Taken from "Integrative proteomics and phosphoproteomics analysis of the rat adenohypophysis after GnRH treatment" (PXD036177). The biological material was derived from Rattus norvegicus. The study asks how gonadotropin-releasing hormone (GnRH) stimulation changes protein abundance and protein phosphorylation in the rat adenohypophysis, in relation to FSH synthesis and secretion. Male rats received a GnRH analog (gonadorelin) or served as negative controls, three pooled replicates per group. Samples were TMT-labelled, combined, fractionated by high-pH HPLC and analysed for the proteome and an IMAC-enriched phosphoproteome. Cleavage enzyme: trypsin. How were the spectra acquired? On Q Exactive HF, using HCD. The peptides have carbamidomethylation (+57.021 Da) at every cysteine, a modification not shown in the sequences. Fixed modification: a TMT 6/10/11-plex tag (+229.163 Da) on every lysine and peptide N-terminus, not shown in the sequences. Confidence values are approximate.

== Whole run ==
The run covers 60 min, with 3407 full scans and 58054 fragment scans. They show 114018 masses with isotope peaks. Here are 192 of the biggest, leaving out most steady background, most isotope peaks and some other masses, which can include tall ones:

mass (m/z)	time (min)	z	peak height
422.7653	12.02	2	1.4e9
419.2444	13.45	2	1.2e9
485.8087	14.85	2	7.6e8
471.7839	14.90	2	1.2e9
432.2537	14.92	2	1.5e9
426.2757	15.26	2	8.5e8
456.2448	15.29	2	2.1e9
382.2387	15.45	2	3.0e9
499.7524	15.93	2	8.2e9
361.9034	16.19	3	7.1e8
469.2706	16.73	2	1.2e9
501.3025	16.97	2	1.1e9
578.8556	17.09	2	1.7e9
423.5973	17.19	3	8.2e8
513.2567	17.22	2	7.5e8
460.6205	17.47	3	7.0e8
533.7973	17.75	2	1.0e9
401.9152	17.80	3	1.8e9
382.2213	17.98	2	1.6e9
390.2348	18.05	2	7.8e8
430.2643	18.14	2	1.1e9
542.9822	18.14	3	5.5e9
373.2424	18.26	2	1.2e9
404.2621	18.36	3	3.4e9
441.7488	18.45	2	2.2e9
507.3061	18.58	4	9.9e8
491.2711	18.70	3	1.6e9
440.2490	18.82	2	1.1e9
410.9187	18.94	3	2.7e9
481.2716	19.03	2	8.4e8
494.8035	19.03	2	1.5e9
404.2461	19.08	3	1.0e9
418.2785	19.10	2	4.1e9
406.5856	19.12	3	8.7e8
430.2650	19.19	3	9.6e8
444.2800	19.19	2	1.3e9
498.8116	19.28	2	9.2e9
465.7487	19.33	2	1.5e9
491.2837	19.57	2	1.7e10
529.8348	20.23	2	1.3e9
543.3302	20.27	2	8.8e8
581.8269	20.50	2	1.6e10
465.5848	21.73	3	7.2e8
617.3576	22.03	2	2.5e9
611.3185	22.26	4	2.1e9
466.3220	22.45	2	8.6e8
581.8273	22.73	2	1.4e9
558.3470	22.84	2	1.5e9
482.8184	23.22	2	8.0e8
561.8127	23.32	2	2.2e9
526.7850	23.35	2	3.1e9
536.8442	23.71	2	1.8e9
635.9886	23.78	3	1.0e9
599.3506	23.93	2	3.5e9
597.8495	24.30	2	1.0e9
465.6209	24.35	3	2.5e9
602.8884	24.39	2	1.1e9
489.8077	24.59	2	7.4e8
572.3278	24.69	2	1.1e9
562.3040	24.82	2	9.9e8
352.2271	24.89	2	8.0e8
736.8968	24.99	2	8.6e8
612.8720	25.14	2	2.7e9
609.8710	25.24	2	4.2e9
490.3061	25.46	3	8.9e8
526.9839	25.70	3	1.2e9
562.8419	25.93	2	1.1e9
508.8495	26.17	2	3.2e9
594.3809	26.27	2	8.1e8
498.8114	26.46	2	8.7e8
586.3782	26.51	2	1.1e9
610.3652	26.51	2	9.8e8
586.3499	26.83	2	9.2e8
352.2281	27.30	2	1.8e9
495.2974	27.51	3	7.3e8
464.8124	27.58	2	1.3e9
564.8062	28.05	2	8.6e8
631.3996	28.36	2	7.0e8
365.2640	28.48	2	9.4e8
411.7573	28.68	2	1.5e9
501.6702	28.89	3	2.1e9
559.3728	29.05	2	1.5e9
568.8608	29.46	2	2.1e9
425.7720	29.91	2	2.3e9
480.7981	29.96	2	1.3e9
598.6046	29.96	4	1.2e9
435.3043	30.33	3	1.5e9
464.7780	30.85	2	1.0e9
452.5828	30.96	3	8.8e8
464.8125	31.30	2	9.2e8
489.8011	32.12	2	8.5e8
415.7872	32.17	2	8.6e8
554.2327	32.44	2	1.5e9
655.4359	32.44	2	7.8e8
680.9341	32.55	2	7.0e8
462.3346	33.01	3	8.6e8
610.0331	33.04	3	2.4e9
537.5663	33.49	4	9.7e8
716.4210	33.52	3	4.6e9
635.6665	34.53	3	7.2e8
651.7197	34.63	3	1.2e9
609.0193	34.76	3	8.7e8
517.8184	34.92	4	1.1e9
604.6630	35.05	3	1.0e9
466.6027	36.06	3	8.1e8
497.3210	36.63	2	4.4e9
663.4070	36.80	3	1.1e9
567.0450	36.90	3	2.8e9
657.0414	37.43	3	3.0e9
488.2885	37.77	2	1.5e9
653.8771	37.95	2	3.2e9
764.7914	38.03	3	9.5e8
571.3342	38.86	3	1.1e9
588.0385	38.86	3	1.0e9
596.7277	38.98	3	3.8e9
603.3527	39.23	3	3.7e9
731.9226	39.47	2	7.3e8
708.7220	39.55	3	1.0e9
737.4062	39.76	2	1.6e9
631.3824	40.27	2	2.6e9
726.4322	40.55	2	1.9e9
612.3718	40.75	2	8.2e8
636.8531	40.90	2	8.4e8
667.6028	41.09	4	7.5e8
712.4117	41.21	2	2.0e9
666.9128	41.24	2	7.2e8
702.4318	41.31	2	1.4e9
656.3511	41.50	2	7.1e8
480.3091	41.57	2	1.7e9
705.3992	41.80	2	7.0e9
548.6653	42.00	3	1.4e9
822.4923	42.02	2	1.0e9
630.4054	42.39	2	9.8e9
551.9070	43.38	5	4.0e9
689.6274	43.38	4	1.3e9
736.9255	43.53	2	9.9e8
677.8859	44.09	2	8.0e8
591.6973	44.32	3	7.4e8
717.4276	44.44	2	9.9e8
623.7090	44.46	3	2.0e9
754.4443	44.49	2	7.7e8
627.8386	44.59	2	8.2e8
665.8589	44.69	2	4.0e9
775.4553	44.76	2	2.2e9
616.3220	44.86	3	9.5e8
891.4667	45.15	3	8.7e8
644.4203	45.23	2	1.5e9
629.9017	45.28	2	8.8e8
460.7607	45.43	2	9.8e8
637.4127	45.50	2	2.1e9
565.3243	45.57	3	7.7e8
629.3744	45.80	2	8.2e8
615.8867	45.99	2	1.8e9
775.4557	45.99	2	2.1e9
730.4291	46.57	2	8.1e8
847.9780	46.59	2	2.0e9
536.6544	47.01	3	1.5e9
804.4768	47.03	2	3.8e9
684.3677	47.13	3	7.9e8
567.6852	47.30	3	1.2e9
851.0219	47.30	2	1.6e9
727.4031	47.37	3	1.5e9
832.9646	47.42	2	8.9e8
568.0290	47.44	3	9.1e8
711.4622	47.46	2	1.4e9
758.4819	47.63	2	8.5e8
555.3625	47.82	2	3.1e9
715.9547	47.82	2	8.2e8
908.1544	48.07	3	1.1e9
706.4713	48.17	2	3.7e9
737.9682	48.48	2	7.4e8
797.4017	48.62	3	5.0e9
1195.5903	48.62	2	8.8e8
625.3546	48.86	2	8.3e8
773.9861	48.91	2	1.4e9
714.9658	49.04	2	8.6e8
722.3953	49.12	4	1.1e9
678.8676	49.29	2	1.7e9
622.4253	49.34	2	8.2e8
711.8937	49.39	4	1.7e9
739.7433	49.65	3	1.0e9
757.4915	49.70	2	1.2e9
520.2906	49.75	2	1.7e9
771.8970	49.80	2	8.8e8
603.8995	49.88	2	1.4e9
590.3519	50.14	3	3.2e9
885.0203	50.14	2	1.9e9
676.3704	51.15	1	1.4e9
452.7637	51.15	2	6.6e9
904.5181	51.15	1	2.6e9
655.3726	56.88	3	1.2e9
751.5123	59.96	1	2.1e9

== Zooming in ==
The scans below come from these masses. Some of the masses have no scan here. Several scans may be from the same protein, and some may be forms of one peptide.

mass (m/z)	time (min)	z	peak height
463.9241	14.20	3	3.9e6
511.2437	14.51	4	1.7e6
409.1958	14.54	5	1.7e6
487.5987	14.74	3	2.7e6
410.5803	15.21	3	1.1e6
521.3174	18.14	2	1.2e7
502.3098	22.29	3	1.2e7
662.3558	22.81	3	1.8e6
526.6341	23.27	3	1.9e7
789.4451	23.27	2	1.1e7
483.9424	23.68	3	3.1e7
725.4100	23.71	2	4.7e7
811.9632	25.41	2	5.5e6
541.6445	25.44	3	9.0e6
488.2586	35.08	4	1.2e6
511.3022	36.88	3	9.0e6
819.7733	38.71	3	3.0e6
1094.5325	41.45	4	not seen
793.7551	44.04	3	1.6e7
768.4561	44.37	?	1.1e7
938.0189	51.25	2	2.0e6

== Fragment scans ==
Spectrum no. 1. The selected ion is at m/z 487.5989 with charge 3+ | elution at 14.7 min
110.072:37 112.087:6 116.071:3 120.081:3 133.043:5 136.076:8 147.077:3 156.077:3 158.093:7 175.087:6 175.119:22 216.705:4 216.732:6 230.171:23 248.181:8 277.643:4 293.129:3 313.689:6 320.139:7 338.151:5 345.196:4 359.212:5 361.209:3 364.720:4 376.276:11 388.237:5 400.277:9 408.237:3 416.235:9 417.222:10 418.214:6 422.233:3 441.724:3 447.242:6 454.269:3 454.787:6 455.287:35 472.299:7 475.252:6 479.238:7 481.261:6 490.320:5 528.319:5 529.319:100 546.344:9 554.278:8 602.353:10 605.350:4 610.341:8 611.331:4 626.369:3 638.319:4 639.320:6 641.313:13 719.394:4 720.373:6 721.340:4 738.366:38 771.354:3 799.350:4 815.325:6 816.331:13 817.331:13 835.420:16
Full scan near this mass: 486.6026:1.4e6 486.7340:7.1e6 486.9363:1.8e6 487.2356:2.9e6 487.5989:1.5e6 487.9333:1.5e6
Potential peptides:
1. ELGPPPSHNAGR - almost certain
Source protein: Solute carrier family 41 member (Slc41a3, A0A8I6A7H0)
Explained peaks:
imm. H	110.072
imm. R-NH3	112.087
y1-NH3	158.093
y1	175.119
whole tag	230.171
y5^2+	277.643
b1	359.212
y4	417.222
y8^2+	418.214
b2	472.299
b3	529.319
y5	554.278
b4	626.369
y6	641.313
y7-NH3	721.340
y7	738.366
y8	835.420

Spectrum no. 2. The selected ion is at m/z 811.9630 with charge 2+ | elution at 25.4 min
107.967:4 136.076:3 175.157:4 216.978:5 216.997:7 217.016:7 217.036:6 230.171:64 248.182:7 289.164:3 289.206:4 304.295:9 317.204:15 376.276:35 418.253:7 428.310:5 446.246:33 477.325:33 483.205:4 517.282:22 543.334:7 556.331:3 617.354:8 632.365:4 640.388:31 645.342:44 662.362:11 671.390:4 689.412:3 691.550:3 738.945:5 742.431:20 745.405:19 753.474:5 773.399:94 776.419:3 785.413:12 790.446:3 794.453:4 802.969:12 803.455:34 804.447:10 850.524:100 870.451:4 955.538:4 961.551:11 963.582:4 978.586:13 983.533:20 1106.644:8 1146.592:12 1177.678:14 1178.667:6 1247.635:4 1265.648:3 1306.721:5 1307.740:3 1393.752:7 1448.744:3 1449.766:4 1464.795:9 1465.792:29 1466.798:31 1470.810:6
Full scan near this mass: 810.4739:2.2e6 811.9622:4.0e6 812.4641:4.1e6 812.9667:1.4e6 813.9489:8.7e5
Potential peptides:
1. SEAQQPIYTK - almost certain
Source protein: LIM domain and actin-binding protein 1 (Lima1, F1LR10)
Explained peaks:
imm. Y	136.076
whole tag	230.171
a1	289.206
b1	317.204
y1	376.276
a2	418.253
b2	446.246
y2	477.325
b3	517.282
y3	640.388
b4	645.342
a5	745.405
y4	753.474
b5	773.399
parent-NH3^2+	803.455
y5	850.524
b6	870.451
a7	955.538
y6-NH3	961.551
y6	978.586
b7	983.533
y7	1106.644
b8	1146.592
y8	1177.678
b9	1247.635
y9	1306.721

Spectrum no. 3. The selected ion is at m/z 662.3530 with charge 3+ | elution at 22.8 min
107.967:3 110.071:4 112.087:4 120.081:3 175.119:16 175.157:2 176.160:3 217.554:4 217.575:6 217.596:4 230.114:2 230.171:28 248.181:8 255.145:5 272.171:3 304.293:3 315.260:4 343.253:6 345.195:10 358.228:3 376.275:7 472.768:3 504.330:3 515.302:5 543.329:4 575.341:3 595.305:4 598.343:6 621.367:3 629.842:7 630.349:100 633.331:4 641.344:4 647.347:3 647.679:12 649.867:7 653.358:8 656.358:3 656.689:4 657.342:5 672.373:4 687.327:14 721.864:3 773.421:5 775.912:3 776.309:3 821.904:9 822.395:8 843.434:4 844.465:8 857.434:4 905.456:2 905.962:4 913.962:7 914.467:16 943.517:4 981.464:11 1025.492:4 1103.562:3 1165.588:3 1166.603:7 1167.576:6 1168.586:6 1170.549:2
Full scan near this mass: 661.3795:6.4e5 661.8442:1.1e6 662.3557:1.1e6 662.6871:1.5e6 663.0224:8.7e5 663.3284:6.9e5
Potential peptides:
1. IAEETAVAQRPGCTPR - almost certain
Source protein: Golgin subfamily A member 1 (Golga1, A6JEW1)
Explained peaks:
imm. R-NH3	112.087
y1	175.119
whole tag	230.171
y2-NH3	255.145
y2	272.171
a1	315.260
b1	343.253
b3	543.329
b10-NH3^2+	641.344
b10^2+	649.867
parent-H2O^3+	656.358
parent-NH3^3+	656.689
y12^2+	657.342
b4	672.373
y6	687.327
y13^2+	721.864
b5	773.421
y15^2+	821.904
y7	843.434
b6	844.465
b14^2+	857.434
b15^2+	905.962
b7	943.517
y9-NH3	1025.492

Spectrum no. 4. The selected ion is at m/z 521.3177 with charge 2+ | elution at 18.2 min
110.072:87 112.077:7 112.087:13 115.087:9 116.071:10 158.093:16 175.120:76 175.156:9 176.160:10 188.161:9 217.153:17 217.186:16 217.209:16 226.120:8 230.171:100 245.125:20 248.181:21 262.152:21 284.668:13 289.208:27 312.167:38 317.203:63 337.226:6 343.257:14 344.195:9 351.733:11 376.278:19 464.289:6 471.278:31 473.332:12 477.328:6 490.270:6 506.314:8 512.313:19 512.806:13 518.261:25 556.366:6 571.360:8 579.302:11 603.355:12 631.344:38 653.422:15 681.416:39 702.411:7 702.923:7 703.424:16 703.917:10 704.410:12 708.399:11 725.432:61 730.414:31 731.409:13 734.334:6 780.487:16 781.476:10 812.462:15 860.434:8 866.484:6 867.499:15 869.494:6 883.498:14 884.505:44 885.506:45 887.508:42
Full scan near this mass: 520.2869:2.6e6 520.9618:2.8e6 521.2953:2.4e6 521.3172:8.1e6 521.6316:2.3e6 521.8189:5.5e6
Potential peptides:
1. SPGPIVSR - almost certain
Source protein: Zc3hc1 protein (Zc3hc1, B2RYM6)
Explained peaks:
imm. R-NH3	112.087
y1-NH3	158.093
y1	175.120
whole tag	230.171
y2-NH3	245.125
y2	262.152
a1	289.208
b1	317.203
y3-NH3	344.195
int PGPIV	464.289
b3	471.278
parent-H2O^2+	512.313
parent-NH3^2+	512.806
y5	571.360
a5	653.422
b5	681.416
y7-NH3	708.399
y7	725.432
b6	780.487

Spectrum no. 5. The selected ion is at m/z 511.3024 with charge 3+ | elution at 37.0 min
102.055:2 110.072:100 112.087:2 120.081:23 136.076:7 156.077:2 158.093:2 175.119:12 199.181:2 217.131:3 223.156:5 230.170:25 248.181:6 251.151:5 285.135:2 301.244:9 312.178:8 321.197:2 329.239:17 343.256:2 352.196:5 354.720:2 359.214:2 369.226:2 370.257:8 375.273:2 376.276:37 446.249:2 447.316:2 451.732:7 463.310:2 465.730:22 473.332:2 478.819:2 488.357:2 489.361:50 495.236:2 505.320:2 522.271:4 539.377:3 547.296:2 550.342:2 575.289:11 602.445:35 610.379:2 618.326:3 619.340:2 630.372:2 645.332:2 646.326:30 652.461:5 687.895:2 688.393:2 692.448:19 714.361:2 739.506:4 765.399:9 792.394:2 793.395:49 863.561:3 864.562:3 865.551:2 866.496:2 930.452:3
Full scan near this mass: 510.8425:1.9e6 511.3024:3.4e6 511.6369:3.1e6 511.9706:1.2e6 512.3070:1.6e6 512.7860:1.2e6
Potential peptides:
1. ESEAFHLIK - almost certain
Source protein: Golgin subfamily A member 1 (Golga1, A6JEW1)
Explained peaks:
imm. E	102.055
imm. H	110.072
imm. F	120.081
int HL-CO	223.156
whole tag	230.170
int HL	251.151
int FH	285.135
b1	359.214
y4^2+	370.257
y1	376.276
b2	446.249
b6^2+	465.730
y2	489.361
b7^2+	522.271
a3	547.296
b3	575.289
y3	602.445
a4	618.326
b4	646.326
y4	739.506
a5	765.399
b5	793.395
b6	930.452

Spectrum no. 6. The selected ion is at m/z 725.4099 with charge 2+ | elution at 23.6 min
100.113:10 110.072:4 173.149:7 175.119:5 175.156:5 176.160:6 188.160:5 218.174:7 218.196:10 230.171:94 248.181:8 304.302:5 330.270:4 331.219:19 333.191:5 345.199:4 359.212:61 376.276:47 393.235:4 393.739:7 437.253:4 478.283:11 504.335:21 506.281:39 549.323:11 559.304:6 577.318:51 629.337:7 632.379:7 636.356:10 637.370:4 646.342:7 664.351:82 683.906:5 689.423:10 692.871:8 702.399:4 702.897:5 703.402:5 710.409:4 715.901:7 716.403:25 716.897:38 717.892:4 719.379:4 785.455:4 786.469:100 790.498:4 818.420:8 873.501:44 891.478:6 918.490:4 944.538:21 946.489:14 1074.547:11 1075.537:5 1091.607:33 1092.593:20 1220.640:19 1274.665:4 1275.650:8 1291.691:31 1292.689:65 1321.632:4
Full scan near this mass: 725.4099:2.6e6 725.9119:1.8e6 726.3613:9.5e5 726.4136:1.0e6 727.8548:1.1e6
Potential peptides:
1. EFASPGQQK - almost certain
Source protein: Voltage-gated monoatomic cation channel TMEM109 (Tmem109, Q6AYQ4)
Explained peaks:
whole tag	230.171
a1	331.219
b1	359.212
y1	376.276
y5^2+	393.739
y6^2+	437.253
a2	478.283
y2	504.335
b2	506.281
a3	549.323
b3-H2O	559.304
b3	577.318
a4	636.356
b4-H2O	646.342
b4	664.351
y4	689.423
parent-H2O^2+	716.403
parent-NH3^2+	716.897
y5	786.469
b6	818.420
y6	873.501
a7	918.490
y7	944.538
b7	946.489
b8	1074.547
y8	1091.607

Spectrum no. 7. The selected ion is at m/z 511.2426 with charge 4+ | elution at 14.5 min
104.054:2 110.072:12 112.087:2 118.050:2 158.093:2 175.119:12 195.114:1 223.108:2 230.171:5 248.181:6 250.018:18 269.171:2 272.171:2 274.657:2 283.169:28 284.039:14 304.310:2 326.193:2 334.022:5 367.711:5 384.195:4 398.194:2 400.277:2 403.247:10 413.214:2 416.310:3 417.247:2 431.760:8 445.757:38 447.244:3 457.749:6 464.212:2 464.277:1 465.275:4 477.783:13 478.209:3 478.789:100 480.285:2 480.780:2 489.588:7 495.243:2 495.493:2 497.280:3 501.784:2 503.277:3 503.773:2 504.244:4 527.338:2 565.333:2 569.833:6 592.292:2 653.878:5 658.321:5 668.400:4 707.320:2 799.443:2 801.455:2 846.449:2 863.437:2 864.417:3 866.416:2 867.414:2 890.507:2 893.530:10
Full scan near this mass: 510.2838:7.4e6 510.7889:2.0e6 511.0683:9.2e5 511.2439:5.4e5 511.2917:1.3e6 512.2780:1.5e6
Potential peptides:
1. NCPGHCLM[+15.9949]FDHRPR - almost certain
Source protein: Threonine--tRNA ligase 1, cytoplasmic (Tars1, Q5XHY5)
Explained peaks:
imm. M	104.054
imm. H	110.072
imm. R-NH3	112.087
y1-NH3	158.093
y1	175.119
whole tag	230.171
y2	272.171
y4-NH3^2+	274.657
y4^2+	283.169
b5^2+	398.194
b6^2+	478.209
parent-CH4SO^4+	495.243
parent-CH4SO^4+ M+1	495.493
b2	504.244
y4	565.333
b4	658.321

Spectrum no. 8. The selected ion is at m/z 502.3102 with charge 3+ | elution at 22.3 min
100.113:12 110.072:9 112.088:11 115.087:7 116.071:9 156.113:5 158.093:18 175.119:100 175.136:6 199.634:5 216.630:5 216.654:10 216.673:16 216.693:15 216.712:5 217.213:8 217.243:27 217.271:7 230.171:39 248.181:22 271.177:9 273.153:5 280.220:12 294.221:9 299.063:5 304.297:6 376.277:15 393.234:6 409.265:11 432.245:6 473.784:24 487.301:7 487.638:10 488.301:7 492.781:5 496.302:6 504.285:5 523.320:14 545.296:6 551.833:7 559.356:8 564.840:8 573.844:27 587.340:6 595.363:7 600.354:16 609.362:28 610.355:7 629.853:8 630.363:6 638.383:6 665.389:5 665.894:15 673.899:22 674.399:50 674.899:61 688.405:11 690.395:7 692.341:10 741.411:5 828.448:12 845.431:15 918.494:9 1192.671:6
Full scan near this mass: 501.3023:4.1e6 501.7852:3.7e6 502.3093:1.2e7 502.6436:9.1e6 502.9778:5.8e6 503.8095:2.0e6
Potential peptides:
1. KTEEVTALR - almost certain
Source protein: Kinesin-like protein KIF21A (Kif21a, D3ZCG2)
Explained peaks:
imm. R-NH3	112.088
y1-NH3	158.093
y1	175.119
whole tag	230.171
y2-NH3	271.177
y7^3+	273.153
b1^2+	294.221
b3^2+	409.265
b4^2+	473.784
parent-H2O^3+	496.302
b5^2+	523.320
y5	559.356
b6-H2O^2+	564.840
b6^2+	573.844
b7-H2O^2+	600.354
b7^2+	609.362
b8^2+	665.894
y6	688.405
y8	918.494

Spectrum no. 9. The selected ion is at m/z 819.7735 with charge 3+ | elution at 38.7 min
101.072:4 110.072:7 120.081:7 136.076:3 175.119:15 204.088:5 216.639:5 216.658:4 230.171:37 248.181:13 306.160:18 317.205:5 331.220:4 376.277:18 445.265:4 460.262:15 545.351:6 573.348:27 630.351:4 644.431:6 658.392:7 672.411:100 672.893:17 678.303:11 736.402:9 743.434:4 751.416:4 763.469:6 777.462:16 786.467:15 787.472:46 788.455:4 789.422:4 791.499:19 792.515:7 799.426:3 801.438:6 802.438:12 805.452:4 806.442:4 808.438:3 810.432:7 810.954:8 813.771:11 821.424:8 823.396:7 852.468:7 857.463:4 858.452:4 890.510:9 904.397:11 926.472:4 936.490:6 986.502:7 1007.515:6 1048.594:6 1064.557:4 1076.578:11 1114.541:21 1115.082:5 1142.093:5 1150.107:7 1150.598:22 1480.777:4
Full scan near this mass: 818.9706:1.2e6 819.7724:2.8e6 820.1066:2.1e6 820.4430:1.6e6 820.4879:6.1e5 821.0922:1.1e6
Potential peptides:
1. SQGQLNEKPLPEGWEMR - almost certain
Source protein: E3 ubiquitin-protein ligase (Itch, A0A0G2K9T1)
Explained peaks:
imm. Q	101.072
y1	175.119
whole tag	230.171
y2	306.160
b1	317.205
b2	445.265
b4	630.351
y5	678.303
y10^2+	736.402
b5	743.434
b10^2+	777.462
parent-H2O^3+	813.771
b6	857.463
b12^2+	890.510
y7	904.397
b7	986.502
b15^2+	1076.578
y9	1114.541
b16^2+	1142.093

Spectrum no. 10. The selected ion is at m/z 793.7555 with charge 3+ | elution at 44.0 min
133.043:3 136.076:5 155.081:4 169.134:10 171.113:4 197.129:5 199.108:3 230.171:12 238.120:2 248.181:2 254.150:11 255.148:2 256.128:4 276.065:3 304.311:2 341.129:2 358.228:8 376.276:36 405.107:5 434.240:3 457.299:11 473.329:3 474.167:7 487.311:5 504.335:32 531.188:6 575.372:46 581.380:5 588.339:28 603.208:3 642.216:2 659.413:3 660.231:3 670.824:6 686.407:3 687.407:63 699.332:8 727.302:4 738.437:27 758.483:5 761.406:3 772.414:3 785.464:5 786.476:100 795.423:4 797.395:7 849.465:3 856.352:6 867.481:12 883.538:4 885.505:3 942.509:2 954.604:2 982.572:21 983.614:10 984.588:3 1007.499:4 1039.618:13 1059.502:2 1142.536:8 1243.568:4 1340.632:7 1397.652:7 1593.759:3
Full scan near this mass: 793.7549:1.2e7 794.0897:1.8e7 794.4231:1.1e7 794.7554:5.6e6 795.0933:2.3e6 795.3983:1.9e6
Potential peptides:
1. QVMVVPVGPTCDEYAQK - almost certain
Source protein: Threonine--tRNA ligase 1, cytoplasmic (Tars1, Q5XHY5)
Explained peaks:
imm. C(cam)	133.043
imm. Y	136.076
int GP	155.081
int VP-CO	169.134
int PT-CO	171.113
int VP	197.129
int PT	199.108
whole tag	230.171
int GPT-H2O	238.120
int PVG	254.150
int GPT	256.128
int CD	276.065
b1	358.228
y1	376.276
int CDE	405.107
y5^2+	434.240
b2	457.299
int PTCD	474.167
y2-NH3	487.311
y2	504.335
y3	575.372
b3	588.339
int PTCDE	603.208
a4	659.413
y9^2+	670.824
b4	687.407
y10^2+	699.332
y4	738.437
a5	758.483
b5	786.476
y12^2+	797.395
y5-H2O	849.465
y5	867.481
b8	1039.618
y7	1142.536
y9	1340.632
y10	1397.652

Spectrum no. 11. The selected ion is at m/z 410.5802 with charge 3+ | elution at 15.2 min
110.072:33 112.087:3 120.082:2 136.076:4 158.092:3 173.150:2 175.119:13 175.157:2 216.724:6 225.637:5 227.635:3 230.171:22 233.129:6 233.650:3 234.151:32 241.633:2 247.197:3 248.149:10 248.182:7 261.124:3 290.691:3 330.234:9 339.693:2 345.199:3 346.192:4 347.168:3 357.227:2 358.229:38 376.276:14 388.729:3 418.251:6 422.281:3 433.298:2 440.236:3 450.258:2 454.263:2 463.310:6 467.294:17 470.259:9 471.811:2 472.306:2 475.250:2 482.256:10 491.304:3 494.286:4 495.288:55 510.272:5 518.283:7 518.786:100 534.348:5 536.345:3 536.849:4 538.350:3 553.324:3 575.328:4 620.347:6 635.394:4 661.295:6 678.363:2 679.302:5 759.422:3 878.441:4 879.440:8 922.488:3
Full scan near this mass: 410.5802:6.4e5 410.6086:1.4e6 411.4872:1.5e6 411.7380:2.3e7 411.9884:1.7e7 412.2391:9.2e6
Potential peptides:
1. DHLTASK - highly likely
Source protein: Golgin subfamily A member 1 (Golga1, A6JEW1)
Explained peaks:
imm. H	110.072
whole tag	230.171
b2^2+	241.633
b4-H2O^2+	339.693
b1	345.199
y1	376.276
a2	454.263
y2	463.310
b2	482.256
y3	534.348
y4	635.394

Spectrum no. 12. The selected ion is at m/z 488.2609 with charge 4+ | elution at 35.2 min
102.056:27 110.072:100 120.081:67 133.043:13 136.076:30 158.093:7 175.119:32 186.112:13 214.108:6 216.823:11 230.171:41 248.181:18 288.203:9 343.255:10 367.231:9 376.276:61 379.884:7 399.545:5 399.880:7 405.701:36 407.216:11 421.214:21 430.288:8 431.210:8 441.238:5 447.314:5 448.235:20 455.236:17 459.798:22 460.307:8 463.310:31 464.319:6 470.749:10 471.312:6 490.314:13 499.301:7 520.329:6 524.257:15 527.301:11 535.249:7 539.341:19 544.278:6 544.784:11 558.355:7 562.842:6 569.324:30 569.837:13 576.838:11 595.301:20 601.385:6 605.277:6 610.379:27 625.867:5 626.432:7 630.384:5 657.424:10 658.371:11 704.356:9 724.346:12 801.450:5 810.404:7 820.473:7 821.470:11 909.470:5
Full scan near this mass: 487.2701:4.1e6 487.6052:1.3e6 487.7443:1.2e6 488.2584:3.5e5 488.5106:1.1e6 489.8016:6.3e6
Potential peptides:
1. AHDGAEVCSAIFSK - highly likely
Source protein: Cleavage stimulation factor subunit 1 (Cstf1, Q5BJQ6)
Explained peaks:
imm. E	102.056
imm. H	110.072
imm. F	120.081
imm. C(cam)	133.043
whole tag	230.171
y1	376.276
b6^2+	405.701
b7^2+	455.236
y2	463.310
b8^2+	535.249
b10-H2O^2+	605.277
y3	610.379
b6	810.404
b7	909.470

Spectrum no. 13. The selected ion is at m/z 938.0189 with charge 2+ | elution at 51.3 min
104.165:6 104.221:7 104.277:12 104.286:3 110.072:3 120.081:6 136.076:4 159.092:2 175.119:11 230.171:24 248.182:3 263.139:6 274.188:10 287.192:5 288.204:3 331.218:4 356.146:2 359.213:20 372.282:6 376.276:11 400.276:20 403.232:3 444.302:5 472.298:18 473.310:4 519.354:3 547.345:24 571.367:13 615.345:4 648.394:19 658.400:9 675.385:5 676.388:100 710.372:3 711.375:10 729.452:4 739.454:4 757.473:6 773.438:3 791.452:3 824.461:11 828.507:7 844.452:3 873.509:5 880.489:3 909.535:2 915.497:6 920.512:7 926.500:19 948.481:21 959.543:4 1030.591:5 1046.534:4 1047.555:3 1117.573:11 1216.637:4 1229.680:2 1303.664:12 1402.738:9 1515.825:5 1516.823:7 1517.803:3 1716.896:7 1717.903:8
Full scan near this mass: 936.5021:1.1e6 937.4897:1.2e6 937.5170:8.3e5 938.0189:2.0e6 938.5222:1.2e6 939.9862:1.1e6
Potential peptides:
1. EIVSVAMAQALEEVR as its M+1 isotope - almost certain
Source protein: Golgin subfamily A member 1 (Golga1, A6JEW1)
Explained peaks:
y1	175.119
whole tag	230.171
y2	274.188
a1	331.218
b1	359.213
y3	403.232
a2	444.302
b2	472.298
b3	571.367
b4	658.400
b5-H2O	739.454
b5	757.473
b6	828.507
y7	844.452
y8	915.497
b7	959.543
b8	1030.591
y9	1046.534
y10	1117.573
y11	1216.637
b10	1229.680
y12	1303.664
y13	1402.738
y14	1515.825
y14 M+1	1516.823

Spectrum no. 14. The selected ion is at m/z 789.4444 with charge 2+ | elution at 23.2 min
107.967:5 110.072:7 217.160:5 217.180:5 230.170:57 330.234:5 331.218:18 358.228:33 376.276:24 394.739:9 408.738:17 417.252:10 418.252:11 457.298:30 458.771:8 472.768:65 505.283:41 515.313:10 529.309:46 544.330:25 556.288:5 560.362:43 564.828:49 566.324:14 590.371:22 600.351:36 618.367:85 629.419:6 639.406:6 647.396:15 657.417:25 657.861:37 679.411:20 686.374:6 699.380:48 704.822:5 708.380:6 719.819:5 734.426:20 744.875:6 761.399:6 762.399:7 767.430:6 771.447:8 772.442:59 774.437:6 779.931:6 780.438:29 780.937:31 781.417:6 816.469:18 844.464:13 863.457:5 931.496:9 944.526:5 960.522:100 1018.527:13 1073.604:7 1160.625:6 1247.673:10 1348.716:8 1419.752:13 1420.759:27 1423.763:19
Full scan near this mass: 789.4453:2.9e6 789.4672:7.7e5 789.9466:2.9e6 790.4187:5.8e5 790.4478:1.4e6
Potential peptides:
1. TSSLPESSPSK - almost certain
Source protein: LIM domain and actin-binding protein 1 (Lima1, F1LR10)
Explained peaks:
whole tag	230.170
b1	331.218
y1	376.276
b2	418.252
b3	505.283
y3	560.362
a4	590.371
b4-H2O	600.351
b4	618.367
y4	647.396
y5	734.426
parent-H2O^2+	780.438
parent-NH3^2+	780.937
a6	816.469
b6	844.464
b7	931.496
y7	960.522
b8	1018.527
y8	1073.604
y10	1247.673

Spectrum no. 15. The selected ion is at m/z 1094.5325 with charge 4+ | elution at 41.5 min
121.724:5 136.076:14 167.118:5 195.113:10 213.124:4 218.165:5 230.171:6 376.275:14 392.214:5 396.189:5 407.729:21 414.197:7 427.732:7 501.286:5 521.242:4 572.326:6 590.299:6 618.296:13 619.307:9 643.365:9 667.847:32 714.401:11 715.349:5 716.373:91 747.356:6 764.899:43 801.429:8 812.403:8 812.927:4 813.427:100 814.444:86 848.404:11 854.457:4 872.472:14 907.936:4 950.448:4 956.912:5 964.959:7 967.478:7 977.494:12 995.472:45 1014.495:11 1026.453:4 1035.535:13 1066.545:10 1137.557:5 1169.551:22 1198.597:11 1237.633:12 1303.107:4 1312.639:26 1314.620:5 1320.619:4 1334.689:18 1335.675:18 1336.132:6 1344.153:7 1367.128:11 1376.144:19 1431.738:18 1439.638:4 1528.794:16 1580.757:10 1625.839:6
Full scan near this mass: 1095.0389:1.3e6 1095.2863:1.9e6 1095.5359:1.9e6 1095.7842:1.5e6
Potential peptides: unassigned

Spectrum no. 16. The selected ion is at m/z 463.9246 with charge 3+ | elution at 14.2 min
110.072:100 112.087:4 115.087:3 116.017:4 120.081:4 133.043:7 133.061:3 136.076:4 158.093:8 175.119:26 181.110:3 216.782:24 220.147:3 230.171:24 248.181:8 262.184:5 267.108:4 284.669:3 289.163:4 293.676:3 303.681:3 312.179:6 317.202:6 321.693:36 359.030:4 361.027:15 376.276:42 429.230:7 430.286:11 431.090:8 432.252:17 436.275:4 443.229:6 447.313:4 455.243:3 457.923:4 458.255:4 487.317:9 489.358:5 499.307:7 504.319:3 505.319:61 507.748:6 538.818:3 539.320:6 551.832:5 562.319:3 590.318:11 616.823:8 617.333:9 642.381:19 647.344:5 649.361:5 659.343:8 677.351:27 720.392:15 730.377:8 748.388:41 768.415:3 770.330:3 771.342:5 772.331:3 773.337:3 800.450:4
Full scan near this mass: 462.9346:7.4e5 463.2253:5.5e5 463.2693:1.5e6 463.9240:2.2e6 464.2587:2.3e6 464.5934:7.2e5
Potential peptides:
1. SLCSAHEK - almost certain
Source protein: Zc3hc1 protein (Zc3hc1, B2RYM6)
Explained peaks:
imm. H	110.072
imm. C(cam)	133.043
whole tag	230.171
int HE	267.108
b1	317.202
y3^2+	321.693
y1	376.276
b2	430.286
b6^2+	443.229
parent-H2O^3+	457.923
parent-H2O^3+ M+1	458.255
y2	505.319
b7^2+	507.748
a3	562.319
b3	590.318
y3	642.381
b4-H2O	659.343
b4	677.351
a5	720.392
b5-H2O	730.377
b5	748.388
y5	800.450

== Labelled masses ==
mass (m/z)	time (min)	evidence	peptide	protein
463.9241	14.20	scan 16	SLCSAHEK	Zc3hc1
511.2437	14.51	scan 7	NCPGHCLM[+15.9949]FDHRPR	Tars1
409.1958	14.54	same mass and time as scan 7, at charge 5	NCPGHCLM[+15.9949]FDHRPR	Tars1
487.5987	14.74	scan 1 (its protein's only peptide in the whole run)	ELGPPPSHNAGR	Slc41a3 (rests on one peptide)
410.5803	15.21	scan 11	DHLTASK	Golga1
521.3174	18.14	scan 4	SPGPIVSR	Zc3hc1
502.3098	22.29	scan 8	KTEEVTALR	Kif21a
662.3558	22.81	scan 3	IAEETAVAQRPGCTPR	Golga1
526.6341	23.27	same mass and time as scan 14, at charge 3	TSSLPESSPSK	Lima1
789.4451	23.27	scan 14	TSSLPESSPSK	Lima1
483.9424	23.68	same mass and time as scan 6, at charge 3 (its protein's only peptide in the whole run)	EFASPGQQK	Tmem109 (rests on one peptide)
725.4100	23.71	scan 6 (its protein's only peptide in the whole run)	EFASPGQQK	Tmem109 (rests on one peptide)
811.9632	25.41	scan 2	SEAQQPIYTK	Lima1
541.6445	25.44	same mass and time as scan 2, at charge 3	SEAQQPIYTK	Lima1
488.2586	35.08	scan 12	AHDGAEVCSAIFSK	Cstf1
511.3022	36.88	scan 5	ESEAFHLIK	Golga1
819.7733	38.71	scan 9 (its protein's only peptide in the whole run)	SQGQLNEKPLPEGWEMR	Itch (rests on one peptide)
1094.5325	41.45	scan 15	unknown	-
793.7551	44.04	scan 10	QVMVVPVGPTCDEYAQK	Tars1
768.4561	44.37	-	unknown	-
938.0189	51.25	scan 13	EIVSVAMAQALEEVR as its M+1 isotope	Golga1

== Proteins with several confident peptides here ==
- Scans 2 and 14: 2 peptides of LIM domain and actin-binding protein 1 (Lima1, F1LR10). These scans cover residues 348-357 and 365-375 of its 755 residues.
- Scans 3, 5, 11 and 13: 4 peptides of Golgin subfamily A member 1 (Golga1, A6JEW1). These scans cover residues 9-24, 245-251, 476-490 and 701-709 of its 758 residues.
- Scans 4 and 16: 2 peptides of Zc3hc1 protein (Zc3hc1, B2RYM6). These scans cover residues 147-154 and 343-350 of its 501 residues.
- Scans 7 and 10: 2 peptides of Threonine--tRNA ligase 1, cytoplasmic (Tars1, Q5XHY5). These scans cover residues 384-397 and 592-608 of its 695 residues.